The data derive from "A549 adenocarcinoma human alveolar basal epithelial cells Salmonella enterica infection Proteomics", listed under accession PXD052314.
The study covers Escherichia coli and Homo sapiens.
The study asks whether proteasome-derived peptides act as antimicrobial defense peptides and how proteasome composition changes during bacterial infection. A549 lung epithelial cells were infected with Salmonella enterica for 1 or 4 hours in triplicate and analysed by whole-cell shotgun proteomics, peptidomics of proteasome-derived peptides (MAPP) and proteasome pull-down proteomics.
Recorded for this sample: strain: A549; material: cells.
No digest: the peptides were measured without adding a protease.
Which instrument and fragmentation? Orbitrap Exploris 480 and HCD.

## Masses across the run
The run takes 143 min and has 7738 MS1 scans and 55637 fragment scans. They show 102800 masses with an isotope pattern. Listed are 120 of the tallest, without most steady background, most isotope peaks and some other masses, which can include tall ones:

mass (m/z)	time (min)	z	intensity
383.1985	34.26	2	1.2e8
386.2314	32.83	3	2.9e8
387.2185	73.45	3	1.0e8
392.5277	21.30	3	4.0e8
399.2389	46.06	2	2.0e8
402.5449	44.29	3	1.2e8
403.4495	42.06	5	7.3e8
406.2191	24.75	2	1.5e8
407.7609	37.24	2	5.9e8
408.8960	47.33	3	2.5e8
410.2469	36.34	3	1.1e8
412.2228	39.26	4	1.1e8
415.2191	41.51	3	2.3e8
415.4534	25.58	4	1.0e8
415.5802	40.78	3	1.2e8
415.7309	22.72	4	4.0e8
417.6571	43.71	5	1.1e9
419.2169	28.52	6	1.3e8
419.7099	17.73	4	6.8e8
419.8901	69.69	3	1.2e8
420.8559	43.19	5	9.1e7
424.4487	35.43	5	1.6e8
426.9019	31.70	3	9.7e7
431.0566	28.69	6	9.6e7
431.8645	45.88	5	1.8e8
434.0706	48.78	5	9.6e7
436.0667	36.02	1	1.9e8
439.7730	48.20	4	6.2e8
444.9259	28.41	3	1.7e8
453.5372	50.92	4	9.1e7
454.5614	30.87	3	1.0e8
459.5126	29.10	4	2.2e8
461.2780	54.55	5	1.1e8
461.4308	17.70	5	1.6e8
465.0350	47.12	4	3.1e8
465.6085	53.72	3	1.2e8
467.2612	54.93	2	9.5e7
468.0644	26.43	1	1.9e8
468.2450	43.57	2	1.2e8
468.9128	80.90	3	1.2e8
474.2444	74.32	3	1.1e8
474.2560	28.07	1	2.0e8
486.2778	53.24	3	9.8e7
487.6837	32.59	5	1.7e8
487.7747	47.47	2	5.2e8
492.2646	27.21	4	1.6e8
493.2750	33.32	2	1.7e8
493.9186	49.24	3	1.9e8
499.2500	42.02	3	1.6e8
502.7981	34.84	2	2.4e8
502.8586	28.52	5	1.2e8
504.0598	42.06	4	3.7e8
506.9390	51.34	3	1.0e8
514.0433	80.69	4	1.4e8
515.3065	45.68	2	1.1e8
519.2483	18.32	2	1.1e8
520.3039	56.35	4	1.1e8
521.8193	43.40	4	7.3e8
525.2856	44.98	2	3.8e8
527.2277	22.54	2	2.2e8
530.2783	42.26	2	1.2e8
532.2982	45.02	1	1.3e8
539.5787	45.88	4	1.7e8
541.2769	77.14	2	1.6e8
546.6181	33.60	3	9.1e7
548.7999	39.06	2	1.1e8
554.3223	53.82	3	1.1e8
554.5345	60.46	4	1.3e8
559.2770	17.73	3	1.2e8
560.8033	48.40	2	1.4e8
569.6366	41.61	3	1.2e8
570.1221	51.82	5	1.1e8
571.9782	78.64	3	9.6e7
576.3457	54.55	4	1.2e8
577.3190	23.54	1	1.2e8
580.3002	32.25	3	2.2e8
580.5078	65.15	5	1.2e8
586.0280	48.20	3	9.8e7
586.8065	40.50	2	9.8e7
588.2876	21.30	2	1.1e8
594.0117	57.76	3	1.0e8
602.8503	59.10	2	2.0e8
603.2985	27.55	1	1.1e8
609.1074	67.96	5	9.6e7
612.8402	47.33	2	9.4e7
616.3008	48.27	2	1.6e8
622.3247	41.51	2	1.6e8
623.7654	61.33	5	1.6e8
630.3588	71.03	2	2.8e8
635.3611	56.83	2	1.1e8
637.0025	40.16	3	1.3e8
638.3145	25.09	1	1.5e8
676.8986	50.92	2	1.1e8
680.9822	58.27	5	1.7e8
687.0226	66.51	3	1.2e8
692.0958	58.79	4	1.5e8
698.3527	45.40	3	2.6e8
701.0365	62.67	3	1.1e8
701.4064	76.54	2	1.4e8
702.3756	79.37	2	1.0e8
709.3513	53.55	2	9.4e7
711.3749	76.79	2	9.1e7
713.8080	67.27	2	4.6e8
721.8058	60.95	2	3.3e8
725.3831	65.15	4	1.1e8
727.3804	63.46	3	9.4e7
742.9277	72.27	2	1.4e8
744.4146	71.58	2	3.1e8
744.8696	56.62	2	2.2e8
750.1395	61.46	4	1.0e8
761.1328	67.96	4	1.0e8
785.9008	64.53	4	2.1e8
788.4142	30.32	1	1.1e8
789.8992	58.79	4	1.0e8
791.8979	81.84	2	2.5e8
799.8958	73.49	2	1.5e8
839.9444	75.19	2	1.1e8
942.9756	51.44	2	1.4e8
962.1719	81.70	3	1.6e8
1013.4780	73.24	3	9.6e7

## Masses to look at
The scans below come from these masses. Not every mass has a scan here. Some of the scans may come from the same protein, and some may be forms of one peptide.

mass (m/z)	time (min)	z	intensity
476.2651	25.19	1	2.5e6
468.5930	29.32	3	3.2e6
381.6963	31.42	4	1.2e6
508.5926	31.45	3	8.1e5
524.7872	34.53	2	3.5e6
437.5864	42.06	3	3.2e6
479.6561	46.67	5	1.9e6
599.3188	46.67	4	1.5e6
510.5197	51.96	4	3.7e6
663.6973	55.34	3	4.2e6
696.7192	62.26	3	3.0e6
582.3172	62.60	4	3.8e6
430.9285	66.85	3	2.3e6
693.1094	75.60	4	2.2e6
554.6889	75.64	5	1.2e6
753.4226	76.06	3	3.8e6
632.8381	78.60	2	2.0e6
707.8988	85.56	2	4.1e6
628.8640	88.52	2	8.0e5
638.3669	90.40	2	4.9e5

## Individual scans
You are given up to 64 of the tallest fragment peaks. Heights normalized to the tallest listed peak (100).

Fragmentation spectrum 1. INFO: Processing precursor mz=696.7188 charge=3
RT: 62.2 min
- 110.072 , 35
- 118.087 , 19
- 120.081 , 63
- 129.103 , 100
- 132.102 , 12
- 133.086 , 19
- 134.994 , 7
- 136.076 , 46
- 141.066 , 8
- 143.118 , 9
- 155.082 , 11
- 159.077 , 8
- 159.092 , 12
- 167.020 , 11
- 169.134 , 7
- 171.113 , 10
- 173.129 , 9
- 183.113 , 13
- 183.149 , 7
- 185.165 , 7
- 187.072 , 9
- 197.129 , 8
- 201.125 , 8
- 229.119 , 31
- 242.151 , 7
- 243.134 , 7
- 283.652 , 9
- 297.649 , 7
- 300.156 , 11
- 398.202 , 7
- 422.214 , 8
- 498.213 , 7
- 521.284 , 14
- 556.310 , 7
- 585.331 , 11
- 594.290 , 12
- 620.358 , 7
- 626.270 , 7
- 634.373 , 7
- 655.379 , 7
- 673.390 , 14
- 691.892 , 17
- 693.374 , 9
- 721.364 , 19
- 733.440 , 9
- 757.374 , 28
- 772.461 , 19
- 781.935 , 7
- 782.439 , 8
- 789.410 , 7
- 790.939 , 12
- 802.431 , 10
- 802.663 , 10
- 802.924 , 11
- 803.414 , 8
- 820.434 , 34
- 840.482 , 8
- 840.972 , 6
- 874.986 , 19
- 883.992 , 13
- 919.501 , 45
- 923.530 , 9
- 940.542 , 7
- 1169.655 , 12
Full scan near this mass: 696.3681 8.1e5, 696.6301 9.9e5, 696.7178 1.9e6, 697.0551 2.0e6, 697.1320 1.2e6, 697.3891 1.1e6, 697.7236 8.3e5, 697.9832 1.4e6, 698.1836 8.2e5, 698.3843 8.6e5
Sequences that fit:
#1 ADLVNAHVVPGSGVVKGLQEV, probability 90%
Peak assignments: [(110.072, "imm H"), (118.087, "y1"), (159.077, "a2"), (187.072, "b2"), (229.119, "y2-H2O"), (300.156, "b3"), (398.202, "int. PGSGV"), (422.214, "int. VNAH"), (585.331, "y12²⁺"), (655.379, "y6-H2O"), (673.390, "y6"), (693.374, "a7"), (721.364, "b7"), (772.461, "y7"), (803.414, "b8-NH3"), (820.434, "b8"), (919.501, "b9"), (1169.655, "y12")]

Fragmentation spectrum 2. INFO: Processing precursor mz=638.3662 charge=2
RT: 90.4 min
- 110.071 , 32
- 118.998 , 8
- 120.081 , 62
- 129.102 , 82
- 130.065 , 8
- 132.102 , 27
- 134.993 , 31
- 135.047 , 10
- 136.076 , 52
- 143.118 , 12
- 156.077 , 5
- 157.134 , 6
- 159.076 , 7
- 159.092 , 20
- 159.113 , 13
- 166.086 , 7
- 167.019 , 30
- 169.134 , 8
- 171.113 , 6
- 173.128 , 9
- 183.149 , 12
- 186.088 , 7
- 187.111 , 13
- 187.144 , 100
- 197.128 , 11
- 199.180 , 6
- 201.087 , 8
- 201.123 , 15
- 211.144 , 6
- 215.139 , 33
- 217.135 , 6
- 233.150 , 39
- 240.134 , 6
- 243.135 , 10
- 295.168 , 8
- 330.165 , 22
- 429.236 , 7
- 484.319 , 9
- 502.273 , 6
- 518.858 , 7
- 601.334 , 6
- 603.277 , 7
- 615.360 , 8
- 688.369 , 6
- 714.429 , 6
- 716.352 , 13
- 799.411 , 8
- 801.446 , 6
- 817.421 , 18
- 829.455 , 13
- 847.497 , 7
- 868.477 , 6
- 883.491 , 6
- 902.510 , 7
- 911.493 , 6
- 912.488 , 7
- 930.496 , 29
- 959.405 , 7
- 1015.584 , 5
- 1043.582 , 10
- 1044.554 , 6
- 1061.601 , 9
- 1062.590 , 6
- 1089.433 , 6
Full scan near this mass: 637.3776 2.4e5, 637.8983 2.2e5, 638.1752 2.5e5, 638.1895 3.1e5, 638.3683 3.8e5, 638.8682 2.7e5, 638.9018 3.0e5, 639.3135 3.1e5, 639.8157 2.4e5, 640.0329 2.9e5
Sequences that fit:
#1 TLDVMKELITL, probability 99%
Peak assignments: [(132.102, "y1"), (187.144, "a2"), (197.128, "b2-H2O"), (215.139, "b2"), (233.150, "y2"), (330.165, "b3"), (429.236, "b4"), (502.273, "int. MKEL"), (688.369, "b6"), (799.411, "b7-H2O"), (817.421, "b7"), (847.497, "y7"), (912.488, "b8-H2O"), (930.496, "b8"), (1015.584, "a9"), (1043.582, "b9"), (1044.554, "y9-NH3"), (1061.601, "y9")]

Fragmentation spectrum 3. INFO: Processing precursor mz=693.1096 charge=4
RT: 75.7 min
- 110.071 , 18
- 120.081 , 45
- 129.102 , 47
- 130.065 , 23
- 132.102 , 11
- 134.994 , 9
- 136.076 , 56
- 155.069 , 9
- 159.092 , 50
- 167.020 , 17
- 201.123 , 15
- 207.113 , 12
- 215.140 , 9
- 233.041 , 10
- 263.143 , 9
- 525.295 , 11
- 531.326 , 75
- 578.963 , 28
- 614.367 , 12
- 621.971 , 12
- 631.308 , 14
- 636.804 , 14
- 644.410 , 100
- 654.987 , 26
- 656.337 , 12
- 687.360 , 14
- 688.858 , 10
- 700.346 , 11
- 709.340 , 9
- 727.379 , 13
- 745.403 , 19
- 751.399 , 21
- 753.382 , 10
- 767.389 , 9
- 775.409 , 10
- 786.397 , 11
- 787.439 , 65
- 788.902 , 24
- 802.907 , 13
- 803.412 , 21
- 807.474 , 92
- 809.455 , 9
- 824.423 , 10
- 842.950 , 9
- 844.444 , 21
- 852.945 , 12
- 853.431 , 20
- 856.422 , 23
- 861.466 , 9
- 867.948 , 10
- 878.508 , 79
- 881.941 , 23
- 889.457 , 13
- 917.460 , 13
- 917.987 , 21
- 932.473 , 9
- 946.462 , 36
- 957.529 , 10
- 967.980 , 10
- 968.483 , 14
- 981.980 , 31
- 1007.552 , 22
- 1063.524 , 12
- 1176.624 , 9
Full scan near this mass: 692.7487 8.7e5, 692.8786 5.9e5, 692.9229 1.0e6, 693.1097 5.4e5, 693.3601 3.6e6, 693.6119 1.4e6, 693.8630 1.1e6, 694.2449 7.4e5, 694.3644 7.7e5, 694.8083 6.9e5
Sequences that fit:
#1 ADRLEAAEMYRKAAWEAYLSRLGV, probability 90%
Peak assignments: [(136.076, "imm Y"), (159.092, "imm W"), (201.123, "int. LS"), (531.326, "y5"), (631.308, "b16³⁺"), (644.410, "y6"), (654.987, "b17³⁺"), (656.337, "b6"), (688.858, "precursor-NH3⁴⁺"), (709.340, "b18³⁺"), (727.379, "b7"), (753.382, "b13²⁺"), (788.902, "b14²⁺"), (807.474, "y7"), (856.422, "b8"), (878.508, "y8"), (881.941, "b15²⁺"), (946.462, "b16²⁺"), (981.980, "b17²⁺"), (1007.552, "y9")]

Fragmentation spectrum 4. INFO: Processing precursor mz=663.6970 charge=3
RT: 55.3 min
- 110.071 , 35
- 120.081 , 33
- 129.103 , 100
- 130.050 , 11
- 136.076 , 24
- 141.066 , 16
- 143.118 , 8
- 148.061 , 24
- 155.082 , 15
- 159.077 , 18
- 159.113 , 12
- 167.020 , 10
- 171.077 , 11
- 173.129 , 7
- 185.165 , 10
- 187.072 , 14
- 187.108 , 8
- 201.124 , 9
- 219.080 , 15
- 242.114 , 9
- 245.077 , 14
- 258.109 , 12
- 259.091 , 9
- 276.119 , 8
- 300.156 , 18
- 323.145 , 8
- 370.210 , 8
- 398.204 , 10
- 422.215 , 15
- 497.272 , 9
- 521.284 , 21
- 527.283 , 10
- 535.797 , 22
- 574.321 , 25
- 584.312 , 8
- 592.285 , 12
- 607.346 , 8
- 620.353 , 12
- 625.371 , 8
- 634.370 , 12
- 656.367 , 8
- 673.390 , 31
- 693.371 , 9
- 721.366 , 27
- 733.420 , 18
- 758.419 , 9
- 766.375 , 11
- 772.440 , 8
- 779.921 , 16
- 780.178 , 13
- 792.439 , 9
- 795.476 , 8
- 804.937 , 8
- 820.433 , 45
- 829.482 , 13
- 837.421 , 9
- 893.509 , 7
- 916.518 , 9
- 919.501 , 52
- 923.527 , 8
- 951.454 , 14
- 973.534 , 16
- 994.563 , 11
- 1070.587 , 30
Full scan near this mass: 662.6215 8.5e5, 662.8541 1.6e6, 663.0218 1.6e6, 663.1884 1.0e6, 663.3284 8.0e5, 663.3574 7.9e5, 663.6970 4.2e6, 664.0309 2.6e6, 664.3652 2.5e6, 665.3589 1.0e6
Relative to scan 1, this peptide measures about 99.07 Da lighter. Shared peaks include that scan's b2, b3, b7, b8 and b9. Moved by the same mass, divided by the ion's charge: scan 1's y6 to 574.321 (y5 here), y7 to 673.390 (y6 here), y12 to 1070.587 (y11 here), y12²⁺ to 535.797 (y11²⁺ here).
Sequences that fit:
#1 ADLVNAHVVPGSGVVKGLQE, probability 99%
Peak assignments: [(110.071, "imm H"), (130.050, "y1-H2O"), (148.061, "y1"), (155.082, "int. PG"), (159.077, "a2"), (187.072, "b2"), (242.114, "int. PGS"), (258.109, "y2-H2O"), (259.091, "y2-NH3"), (276.119, "y2"), (300.156, "b3"), (323.145, "int. NAH"), (398.204, "int. PGSGV"), (422.215, "int. VNAH"), (497.272, "int. PGSGVV"), (527.283, "y11-NH3²⁺"), (535.797, "y11²⁺"), (574.321, "y5"), (656.367, "y6-NH3"), (673.390, "y6"), (693.371, "a7"), (721.366, "b7"), (772.440, "b16²⁺"), (792.439, "b17-NH3²⁺"), (820.433, "b8"), (829.482, "y8"), (916.518, "y9"), (919.501, "b9"), (973.534, "y10"), (1070.587, "y11")]

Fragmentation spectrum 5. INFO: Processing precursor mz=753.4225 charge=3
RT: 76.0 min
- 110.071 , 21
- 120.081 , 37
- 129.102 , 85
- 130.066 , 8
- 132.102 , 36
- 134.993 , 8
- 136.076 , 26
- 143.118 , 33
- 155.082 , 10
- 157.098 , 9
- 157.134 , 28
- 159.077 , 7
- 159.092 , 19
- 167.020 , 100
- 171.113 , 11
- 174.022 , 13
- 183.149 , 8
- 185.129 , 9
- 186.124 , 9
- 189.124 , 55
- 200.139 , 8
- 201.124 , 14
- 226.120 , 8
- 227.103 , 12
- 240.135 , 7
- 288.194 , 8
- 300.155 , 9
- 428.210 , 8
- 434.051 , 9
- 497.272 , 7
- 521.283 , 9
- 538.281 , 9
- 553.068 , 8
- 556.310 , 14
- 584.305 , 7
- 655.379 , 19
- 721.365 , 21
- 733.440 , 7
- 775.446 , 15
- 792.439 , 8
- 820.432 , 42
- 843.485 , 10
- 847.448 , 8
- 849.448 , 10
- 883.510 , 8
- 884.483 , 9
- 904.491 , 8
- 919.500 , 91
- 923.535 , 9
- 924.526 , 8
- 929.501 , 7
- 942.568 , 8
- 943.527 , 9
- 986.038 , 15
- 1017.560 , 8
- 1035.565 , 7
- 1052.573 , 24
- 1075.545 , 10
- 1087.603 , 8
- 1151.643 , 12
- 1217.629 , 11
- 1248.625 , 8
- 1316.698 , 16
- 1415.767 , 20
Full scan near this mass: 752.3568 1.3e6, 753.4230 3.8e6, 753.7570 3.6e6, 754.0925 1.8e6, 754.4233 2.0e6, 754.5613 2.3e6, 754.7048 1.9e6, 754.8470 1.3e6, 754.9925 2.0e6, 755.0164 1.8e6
Relative to scan 1, this peptide measures about 170.11 Da heavier. Recurring here: scan 1's b3, b7, b8 and b9. Shifted by that mass: that scan's y1 to 288.194 (y3 here), y7 to 942.568 (y9 here).
Sequences that fit:
#1 ADLVNAHVVPGSGVVKGLQEVGL, probability 99%
Peak assignments: [(110.071, "imm H"), (132.102, "y1"), (159.077, "a2"), (171.113, "y2-H2O"), (189.124, "y2"), (288.194, "y3"), (300.155, "b3"), (497.272, "int. PGSGVV"), (556.310, "a6"), (584.305, "b6"), (721.365, "b7"), (792.439, "b17-NH3²⁺"), (820.432, "b8"), (919.500, "b9"), (942.568, "y9"), (986.038, "b20²⁺"), (1035.565, "b21²⁺"), (1217.629, "b13"), (1316.698, "b14"), (1415.767, "b15")]

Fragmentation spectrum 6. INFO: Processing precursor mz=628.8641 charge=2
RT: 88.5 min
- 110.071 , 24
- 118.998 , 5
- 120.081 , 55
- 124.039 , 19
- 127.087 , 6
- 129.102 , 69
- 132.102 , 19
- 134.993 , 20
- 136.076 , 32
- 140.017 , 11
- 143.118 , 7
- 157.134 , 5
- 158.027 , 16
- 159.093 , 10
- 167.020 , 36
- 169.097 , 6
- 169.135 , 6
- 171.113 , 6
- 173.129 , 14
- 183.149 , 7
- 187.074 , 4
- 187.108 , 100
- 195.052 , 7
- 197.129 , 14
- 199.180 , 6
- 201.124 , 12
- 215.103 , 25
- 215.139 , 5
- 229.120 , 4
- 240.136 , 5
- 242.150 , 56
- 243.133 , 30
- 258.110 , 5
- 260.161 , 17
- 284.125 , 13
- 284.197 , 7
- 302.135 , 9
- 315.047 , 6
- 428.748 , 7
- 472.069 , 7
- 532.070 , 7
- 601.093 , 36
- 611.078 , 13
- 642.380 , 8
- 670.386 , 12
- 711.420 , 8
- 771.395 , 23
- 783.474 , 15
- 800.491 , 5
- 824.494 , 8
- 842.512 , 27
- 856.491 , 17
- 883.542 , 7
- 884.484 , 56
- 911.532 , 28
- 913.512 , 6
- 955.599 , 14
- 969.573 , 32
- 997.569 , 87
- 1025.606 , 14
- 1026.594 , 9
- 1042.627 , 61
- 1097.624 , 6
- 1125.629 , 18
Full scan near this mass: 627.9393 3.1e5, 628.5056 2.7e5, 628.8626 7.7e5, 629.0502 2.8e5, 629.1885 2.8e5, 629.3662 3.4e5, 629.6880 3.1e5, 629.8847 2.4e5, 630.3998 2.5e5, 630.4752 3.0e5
Sequences that fit:
#1 DVSLARELLQL, probability 99%
Peak assignments: [(132.102, "y1"), (173.129, "int. SL-CO"), (187.108, "a2"), (201.124, "int. SL"), (215.103, "b2"), (242.150, "y2-H2O"), (243.133, "y2-NH3"), (260.161, "y2"), (284.125, "b3-H2O"), (302.135, "b3"), (771.395, "b7"), (824.494, "y7-H2O"), (842.512, "y7"), (856.491, "a8"), (884.484, "b8"), (955.599, "y8"), (969.573, "a9"), (997.569, "b9"), (1025.606, "y9-NH3"), (1042.627, "y9"), (1125.629, "b10")]

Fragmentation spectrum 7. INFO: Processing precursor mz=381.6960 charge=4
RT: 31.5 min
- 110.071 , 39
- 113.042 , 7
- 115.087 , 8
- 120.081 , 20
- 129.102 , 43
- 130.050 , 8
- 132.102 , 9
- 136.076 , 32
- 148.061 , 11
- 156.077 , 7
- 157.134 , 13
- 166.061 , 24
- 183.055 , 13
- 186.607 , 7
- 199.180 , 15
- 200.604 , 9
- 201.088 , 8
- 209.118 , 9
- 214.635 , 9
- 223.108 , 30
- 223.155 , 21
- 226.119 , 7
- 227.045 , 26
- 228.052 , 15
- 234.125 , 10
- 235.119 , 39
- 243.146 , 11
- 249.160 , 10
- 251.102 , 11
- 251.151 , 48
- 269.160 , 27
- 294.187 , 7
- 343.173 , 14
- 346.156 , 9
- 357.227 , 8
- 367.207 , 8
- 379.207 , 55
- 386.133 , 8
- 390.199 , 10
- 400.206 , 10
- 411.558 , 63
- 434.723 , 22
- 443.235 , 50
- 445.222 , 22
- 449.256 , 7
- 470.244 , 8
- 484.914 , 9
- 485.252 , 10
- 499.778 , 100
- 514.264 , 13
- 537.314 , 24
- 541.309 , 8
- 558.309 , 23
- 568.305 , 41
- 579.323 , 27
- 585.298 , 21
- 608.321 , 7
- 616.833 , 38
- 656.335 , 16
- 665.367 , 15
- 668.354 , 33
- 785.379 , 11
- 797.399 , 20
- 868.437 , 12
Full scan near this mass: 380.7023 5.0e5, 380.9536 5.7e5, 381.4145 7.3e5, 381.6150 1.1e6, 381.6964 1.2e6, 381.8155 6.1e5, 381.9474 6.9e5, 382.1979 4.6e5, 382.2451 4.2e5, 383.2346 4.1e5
Sequences that fit:
#1 ADRLEAAEMYRKA, probability 99%
Peak assignments: [(136.076, "imm Y"), (269.160, "y4²⁺"), (343.173, "b3"), (357.227, "y3-NH3"), (390.199, "y6-H2O²⁺"), (434.723, "y7²⁺"), (470.244, "y8²⁺"), (484.914, "y12³⁺"), (485.252, "y12³⁺ 13C"), (514.264, "int. DRLE"), (537.314, "y4"), (585.298, "b5"), (656.335, "b6"), (668.354, "y5"), (797.399, "y6"), (868.437, "y7")]

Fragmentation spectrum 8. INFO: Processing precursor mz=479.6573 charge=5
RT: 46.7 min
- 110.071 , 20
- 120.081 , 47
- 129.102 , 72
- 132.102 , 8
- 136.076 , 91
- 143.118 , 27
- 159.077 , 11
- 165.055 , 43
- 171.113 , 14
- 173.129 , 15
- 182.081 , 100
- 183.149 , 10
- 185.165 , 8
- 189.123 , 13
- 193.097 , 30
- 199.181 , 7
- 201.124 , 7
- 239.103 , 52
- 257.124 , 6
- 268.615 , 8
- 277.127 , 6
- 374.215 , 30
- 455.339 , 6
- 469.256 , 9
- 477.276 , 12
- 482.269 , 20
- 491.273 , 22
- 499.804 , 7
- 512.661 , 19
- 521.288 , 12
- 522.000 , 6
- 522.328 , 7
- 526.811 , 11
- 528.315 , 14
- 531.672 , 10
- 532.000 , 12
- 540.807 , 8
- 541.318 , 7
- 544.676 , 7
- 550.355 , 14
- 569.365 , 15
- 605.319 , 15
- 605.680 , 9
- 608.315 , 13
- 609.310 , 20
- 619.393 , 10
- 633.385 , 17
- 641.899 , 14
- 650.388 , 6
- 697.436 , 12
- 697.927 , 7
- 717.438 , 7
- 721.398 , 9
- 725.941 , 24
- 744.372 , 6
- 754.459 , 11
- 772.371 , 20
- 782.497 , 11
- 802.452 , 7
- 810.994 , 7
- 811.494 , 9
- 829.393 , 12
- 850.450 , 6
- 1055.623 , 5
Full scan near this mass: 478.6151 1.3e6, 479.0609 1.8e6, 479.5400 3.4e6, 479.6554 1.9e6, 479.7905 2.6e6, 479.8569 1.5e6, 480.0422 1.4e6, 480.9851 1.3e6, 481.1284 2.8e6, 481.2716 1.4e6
Sequences that fit:
#1 ANHNGSPLSIKEAPKELSFGARA, probability 90%
Peak assignments: [(110.071, "imm H"), (120.081, "imm F"), (374.215, "y4"), (521.288, "y5"), (608.315, "y6"), (721.398, "y7"), (802.452, "y15²⁺"), (850.450, "y8")]

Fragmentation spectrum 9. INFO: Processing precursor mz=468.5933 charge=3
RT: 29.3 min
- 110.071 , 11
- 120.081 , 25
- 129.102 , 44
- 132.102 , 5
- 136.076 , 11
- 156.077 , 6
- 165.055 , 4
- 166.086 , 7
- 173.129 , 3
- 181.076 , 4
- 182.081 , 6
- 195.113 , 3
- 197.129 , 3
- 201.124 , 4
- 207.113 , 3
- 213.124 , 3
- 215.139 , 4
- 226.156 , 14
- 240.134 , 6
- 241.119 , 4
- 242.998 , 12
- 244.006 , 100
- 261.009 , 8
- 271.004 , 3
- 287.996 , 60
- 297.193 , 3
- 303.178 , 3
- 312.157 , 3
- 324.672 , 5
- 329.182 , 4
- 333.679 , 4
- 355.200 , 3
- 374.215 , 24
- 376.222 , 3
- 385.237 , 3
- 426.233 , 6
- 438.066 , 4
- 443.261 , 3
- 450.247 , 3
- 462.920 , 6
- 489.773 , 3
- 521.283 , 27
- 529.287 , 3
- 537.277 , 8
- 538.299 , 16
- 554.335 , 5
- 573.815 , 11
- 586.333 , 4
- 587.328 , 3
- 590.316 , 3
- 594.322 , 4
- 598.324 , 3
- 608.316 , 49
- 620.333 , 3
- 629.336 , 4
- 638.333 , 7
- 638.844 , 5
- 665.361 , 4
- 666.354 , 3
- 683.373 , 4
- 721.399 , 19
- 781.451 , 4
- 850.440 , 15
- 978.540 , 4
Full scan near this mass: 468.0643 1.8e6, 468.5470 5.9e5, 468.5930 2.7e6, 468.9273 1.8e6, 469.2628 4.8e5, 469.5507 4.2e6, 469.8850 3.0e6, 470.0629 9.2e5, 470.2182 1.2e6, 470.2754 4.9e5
Relative to scan 8, the neutral mass is about 990.49 Da lighter. The peaks in common include that scan's y4, y5, y6, y7 and y8.
Sequences that fit:
#1 KEAPKELSFGARA, probability 99%
Peak assignments: [(120.081, "imm F"), (173.129, "int. LS-CO"), (201.124, "int. LS"), (226.156, "int. PK"), (240.134, "b2-H2O"), (241.119, "b2-NH3"), (297.193, "int. APK"), (312.157, "b3-NH3"), (329.182, "b3"), (333.679, "b6-NH3²⁺"), (355.200, "int. PKE"), (374.215, "y4"), (426.233, "b4"), (462.920, "precursor-NH3³⁺"), (489.773, "y9²⁺"), (521.283, "y5"), (529.287, "y10-H2O²⁺"), (538.299, "y10²⁺"), (554.335, "b5"), (573.815, "y11²⁺"), (608.316, "y6"), (629.336, "y12-H2O²⁺"), (638.333, "y12²⁺"), (665.361, "b6-H2O"), (666.354, "b6-NH3"), (683.373, "b6"), (721.399, "y7"), (850.440, "y8"), (978.540, "y9")]

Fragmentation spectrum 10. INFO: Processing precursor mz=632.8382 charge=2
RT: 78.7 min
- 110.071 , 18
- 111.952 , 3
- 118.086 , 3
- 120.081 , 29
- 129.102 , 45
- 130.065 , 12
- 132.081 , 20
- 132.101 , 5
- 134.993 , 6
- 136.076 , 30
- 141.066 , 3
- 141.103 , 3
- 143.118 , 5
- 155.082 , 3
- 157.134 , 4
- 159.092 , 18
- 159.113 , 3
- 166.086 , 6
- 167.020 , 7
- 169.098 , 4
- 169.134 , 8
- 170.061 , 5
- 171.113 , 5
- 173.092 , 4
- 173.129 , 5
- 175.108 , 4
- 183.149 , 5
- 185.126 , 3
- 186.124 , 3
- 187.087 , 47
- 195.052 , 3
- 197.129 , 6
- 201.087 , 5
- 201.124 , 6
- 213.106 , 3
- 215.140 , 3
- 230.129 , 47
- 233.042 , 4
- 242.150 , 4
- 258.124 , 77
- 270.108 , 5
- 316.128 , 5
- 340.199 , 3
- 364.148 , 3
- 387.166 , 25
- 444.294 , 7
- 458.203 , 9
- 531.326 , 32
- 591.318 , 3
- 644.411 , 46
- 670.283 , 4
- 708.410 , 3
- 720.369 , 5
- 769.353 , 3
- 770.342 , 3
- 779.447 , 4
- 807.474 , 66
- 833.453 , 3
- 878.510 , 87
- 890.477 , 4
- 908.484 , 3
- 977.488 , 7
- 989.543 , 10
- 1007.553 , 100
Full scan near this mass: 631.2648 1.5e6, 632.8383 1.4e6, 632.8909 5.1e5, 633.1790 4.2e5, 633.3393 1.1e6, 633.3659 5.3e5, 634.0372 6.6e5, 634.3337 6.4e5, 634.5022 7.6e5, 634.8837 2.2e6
Compared with scan 3, this peptide measures about 1504.75 Da lighter. The peaks in common include scan 3's y5, y6, y7, y8 and y9.
Sequences that fit:
#1 AWEAYLSRLGV, probability 99%
Peak assignments: [(118.086, "y1"), (136.076, "imm Y"), (143.118, "int. LG-CO"), (159.092, "imm W"), (171.113, "int. LG"), (173.092, "int. EA-CO"), (173.129, "int. LS-CO"), (175.108, "y2"), (201.087, "int. EA"), (201.124, "int. LS"), (230.129, "a2"), (258.124, "b2"), (316.128, "int. WE"), (364.148, "int. EAY"), (387.166, "b3"), (444.294, "y4"), (458.203, "b4"), (531.326, "y5"), (644.411, "y6"), (807.474, "y7"), (878.510, "y8"), (977.488, "b8"), (989.543, "y9-H2O"), (1007.553, "y9")]

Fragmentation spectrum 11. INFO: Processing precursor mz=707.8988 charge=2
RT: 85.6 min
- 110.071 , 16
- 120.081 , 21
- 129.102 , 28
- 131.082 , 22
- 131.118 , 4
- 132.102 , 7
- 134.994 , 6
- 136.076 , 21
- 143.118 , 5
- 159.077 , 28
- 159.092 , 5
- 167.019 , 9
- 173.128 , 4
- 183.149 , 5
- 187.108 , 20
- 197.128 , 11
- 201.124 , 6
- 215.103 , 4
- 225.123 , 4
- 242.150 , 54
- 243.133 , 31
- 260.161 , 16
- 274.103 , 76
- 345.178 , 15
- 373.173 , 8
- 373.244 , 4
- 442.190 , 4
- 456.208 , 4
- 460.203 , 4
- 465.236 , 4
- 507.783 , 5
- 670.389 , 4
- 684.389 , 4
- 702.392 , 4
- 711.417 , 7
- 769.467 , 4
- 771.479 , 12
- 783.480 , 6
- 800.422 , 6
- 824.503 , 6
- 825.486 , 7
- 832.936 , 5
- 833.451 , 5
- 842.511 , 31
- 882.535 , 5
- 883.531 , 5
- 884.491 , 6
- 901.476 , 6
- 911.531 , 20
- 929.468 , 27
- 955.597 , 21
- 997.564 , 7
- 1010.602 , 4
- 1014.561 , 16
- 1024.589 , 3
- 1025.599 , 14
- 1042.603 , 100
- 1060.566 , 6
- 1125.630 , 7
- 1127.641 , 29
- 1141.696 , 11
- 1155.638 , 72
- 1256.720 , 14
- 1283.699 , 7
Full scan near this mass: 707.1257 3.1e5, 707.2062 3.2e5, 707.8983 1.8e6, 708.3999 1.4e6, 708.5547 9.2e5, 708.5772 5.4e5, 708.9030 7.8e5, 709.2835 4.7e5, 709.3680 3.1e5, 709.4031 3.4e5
Compared with scan 6, this peptide measures about 158.07 Da heavier. The peaks in common include that scan's y1, y2, y7 and y8. Shifted by that mass: scan 6's b2 to 373.173 (b4 here), b3 to 460.203 (b5 here), b7 to 929.468 (b9 here), b9 to 1155.638 (b11 here), b10 to 1283.699 (b12 here).
Sequences that fit:
#1 SADVSLARELLQL, probability 99%
Peak assignments: [(131.082, "a2"), (132.102, "y1"), (159.077, "b2"), (173.128, "int. SL-CO"), (187.108, "int. VS"), (201.124, "int. SL"), (215.103, "int. DV"), (242.150, "y2-H2O"), (243.133, "y2-NH3"), (260.161, "y2"), (274.103, "b3"), (345.178, "a4"), (373.173, "b4"), (373.244, "y3"), (442.190, "b5-H2O"), (460.203, "b5"), (465.236, "b9²⁺"), (771.479, "y6"), (800.422, "b8"), (824.503, "y7-H2O"), (825.486, "y7-NH3"), (842.511, "y7"), (901.476, "a9"), (929.468, "b9"), (955.597, "y8"), (1025.599, "y9-NH3"), (1127.641, "a11"), (1141.696, "y10"), (1155.638, "b11"), (1256.720, "y11"), (1283.699, "b12")]

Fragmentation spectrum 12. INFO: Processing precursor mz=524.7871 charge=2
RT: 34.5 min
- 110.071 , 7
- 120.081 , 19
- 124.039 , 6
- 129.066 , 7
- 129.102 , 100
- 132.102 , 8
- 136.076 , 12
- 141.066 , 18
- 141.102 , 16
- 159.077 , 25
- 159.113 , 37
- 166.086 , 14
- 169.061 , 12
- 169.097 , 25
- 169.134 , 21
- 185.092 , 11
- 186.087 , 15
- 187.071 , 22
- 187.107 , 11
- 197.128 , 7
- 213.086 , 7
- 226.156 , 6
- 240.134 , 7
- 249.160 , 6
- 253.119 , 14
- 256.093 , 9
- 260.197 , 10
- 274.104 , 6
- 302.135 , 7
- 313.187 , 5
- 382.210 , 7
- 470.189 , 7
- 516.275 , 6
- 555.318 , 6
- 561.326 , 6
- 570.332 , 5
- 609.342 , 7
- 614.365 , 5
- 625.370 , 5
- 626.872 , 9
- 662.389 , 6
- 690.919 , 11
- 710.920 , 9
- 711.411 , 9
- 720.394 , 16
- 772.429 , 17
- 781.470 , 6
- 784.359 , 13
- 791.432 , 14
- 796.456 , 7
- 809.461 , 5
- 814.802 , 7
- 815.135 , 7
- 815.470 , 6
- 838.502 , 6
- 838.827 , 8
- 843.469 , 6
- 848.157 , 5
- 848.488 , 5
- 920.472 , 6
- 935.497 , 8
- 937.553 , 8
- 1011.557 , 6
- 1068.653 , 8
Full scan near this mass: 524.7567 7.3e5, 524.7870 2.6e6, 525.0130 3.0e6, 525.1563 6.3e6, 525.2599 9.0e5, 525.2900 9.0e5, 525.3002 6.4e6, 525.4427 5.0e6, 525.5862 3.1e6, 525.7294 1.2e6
Sequences that fit:
#1 KEAPKELSF, probability 90%
Peak assignments: [(120.081, "imm F"), (166.086, "y1"), (240.134, "b2-H2O"), (253.119, "y2"), (516.275, "precursor-NH3²⁺"), (720.394, "y6"), (791.432, "y7"), (796.456, "b7"), (920.472, "y8")]

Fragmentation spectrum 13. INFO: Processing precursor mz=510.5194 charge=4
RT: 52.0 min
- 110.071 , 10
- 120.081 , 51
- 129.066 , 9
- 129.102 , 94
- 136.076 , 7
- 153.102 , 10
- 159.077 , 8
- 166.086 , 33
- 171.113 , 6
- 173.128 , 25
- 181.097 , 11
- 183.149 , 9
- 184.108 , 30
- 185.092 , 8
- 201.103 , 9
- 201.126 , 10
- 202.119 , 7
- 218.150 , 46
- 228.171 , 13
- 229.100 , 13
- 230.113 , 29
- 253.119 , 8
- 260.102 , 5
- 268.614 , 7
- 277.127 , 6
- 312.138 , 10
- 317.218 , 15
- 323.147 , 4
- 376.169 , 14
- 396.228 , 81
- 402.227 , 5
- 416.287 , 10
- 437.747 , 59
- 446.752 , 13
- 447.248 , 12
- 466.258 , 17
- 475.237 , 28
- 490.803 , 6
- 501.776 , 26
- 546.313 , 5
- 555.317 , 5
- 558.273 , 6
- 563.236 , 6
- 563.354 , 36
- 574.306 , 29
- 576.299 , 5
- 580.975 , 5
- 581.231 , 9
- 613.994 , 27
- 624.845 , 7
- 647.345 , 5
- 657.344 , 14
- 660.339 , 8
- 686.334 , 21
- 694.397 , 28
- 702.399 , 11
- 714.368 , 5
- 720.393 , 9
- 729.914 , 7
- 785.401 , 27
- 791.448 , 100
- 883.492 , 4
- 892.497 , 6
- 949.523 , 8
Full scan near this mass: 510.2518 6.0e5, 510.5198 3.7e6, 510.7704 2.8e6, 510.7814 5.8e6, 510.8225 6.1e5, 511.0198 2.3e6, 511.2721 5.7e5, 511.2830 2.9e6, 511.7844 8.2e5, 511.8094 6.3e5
Compared with scan 8, this peptide measures about 355.20 Da lighter. Shifted by that mass, divided by the ion's charge: that scan's y5 to 166.086 (y1 here), y6 to 253.119 (y2 here), y15²⁺ to 624.845 (y11²⁺ here).
Sequences that fit:
#1 ANHNGSPLSIKEAPKELSF, probability 90%
Peak assignments: [(110.071, "imm H"), (120.081, "imm F"), (166.086, "y1"), (253.119, "y2"), (323.147, "b3"), (563.236, "b6-H2O"), (624.845, "y11²⁺"), (660.339, "b13²⁺"), (720.393, "y6"), (729.914, "y13²⁺")]
Likely interfering peptide: AGTPMFVVKA [z=2] - b2 129.066, y2 218.150, b3 230.113, y3 317.218, y4 416.287, y5 563.354, y6 694.397, y7 791.448, y8 892.497, y9 949.523

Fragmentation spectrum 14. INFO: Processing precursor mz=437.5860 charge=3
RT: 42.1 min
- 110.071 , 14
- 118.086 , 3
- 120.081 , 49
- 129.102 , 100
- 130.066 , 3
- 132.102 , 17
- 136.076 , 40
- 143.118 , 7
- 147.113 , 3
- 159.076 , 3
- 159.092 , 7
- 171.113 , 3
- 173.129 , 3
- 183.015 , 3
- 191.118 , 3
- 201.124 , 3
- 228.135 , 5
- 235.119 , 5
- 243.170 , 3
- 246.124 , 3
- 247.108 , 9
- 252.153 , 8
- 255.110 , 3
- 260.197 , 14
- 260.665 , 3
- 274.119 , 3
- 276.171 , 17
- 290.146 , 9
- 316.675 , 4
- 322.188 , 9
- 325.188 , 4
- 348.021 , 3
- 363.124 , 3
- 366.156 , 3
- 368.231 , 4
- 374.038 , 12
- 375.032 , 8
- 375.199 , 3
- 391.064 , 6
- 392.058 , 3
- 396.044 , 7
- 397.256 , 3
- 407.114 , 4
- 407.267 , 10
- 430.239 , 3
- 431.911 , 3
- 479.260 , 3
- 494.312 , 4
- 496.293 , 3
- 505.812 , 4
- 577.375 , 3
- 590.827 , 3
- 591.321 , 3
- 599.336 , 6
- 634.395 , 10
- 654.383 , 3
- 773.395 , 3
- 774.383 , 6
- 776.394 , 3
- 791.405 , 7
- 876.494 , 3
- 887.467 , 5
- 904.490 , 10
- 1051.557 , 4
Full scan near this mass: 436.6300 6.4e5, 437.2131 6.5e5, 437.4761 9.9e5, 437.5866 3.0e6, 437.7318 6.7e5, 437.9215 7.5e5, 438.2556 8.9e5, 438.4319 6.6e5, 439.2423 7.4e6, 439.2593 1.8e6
Sequences that fit:
#1 KKQYEGGIFKI, probability 99%
Peak assignments: [(120.081, "imm F"), (129.102, "b2²⁺"), (132.102, "y1"), (136.076, "imm Y"), (143.118, "int. GI-CO"), (171.113, "int. GI"), (228.135, "int. GGI"), (243.170, "y2-NH3"), (260.197, "y2"), (276.171, "int. FK"), (368.231, "b3-NH3"), (407.267, "y3"), (431.911, "precursor-NH3³⁺"), (577.375, "y5"), (634.395, "y6"), (773.395, "b7-H2O"), (774.383, "b7-NH3"), (791.405, "b7"), (876.494, "a8"), (887.467, "b8-NH3"), (904.490, "b8"), (1051.557, "b9")]

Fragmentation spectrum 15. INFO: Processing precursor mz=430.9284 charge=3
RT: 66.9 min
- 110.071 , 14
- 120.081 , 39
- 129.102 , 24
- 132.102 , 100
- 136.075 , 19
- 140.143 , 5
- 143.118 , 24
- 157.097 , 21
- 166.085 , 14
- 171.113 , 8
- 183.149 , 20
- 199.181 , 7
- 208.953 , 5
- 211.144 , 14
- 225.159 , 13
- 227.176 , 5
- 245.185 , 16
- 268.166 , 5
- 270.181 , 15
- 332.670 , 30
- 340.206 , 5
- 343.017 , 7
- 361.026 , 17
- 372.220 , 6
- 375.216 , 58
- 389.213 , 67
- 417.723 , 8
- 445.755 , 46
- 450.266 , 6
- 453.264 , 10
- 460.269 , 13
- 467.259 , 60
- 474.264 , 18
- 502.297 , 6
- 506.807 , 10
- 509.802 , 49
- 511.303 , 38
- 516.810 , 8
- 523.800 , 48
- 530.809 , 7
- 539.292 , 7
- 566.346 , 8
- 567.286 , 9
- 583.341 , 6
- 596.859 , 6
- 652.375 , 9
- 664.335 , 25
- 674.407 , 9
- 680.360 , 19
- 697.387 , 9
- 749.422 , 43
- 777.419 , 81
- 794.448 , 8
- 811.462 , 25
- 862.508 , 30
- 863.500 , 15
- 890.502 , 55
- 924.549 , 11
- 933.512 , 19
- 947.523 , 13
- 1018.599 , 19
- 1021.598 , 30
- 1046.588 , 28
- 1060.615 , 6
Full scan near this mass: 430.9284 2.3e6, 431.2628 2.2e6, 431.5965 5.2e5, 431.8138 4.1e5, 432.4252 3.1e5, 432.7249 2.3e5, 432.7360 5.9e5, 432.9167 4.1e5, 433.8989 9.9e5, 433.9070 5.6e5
Sequences that fit:
#1 VGLPLHRGCLLI, probability 99%
Peak assignments: [(110.071, "imm H"), (129.102, "a2"), (132.102, "y1"), (157.097, "b2"), (227.176, "y2-H2O"), (245.185, "y2"), (268.166, "int. GLP"), (270.181, "b3"), (467.259, "b9²⁺"), (511.303, "y9²⁺"), (523.800, "b10²⁺"), (664.335, "int. PLHRGC"), (674.407, "y6"), (811.462, "y7"), (924.549, "y8"), (933.512, "b9"), (1018.599, "a10"), (1021.598, "y9"), (1046.588, "b10")]

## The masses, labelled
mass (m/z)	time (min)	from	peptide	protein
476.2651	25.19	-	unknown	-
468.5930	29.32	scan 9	KEAPKELSFGARA	UMPS
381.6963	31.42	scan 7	ADRLEAAEMYRKA	UMPS
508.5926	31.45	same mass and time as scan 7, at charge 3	ADRLEAAEMYRKA	UMPS
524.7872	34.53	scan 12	KEAPKELSF	UMPS
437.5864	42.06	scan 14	KKQYEGGIFKI	UMPS
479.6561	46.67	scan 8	ANHNGSPLSIKEAPKELSFGARA	UMPS
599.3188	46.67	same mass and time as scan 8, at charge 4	ANHNGSPLSIKEAPKELSFGARA	UMPS
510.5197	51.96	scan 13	ANHNGSPLSIKEAPKELSF	UMPS
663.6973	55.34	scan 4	ADLVNAHVVPGSGVVKGLQE	UMPS
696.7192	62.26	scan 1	ADLVNAHVVPGSGVVKGLQEV	UMPS
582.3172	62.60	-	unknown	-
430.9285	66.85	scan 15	VGLPLHRGCLLI	UMPS
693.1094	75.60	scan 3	ADRLEAAEMYRKAAWEAYLSRLGV	UMPS
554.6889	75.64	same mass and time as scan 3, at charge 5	ADRLEAAEMYRKAAWEAYLSRLGV	UMPS
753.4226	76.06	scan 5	ADLVNAHVVPGSGVVKGLQEVGL	UMPS
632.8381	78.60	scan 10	AWEAYLSRLGV	UMPS
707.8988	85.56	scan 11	SADVSLARELLQL	UMPS
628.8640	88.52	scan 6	DVSLARELLQL	UMPS
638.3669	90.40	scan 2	TLDVMKELITL	UMPS

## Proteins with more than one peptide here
- Scans 1, 2, 3, 4, 5, 6, 7, 8, 9, 10, 11, 12, 13, 14 and 15: 15 peptides of Uridine 5'-monophosphate synthase (UMPS, P11172). These scans cover residues 209-231, 257-269, 291-301, 323-333, 337-368 and 457-480 of its 480 residues.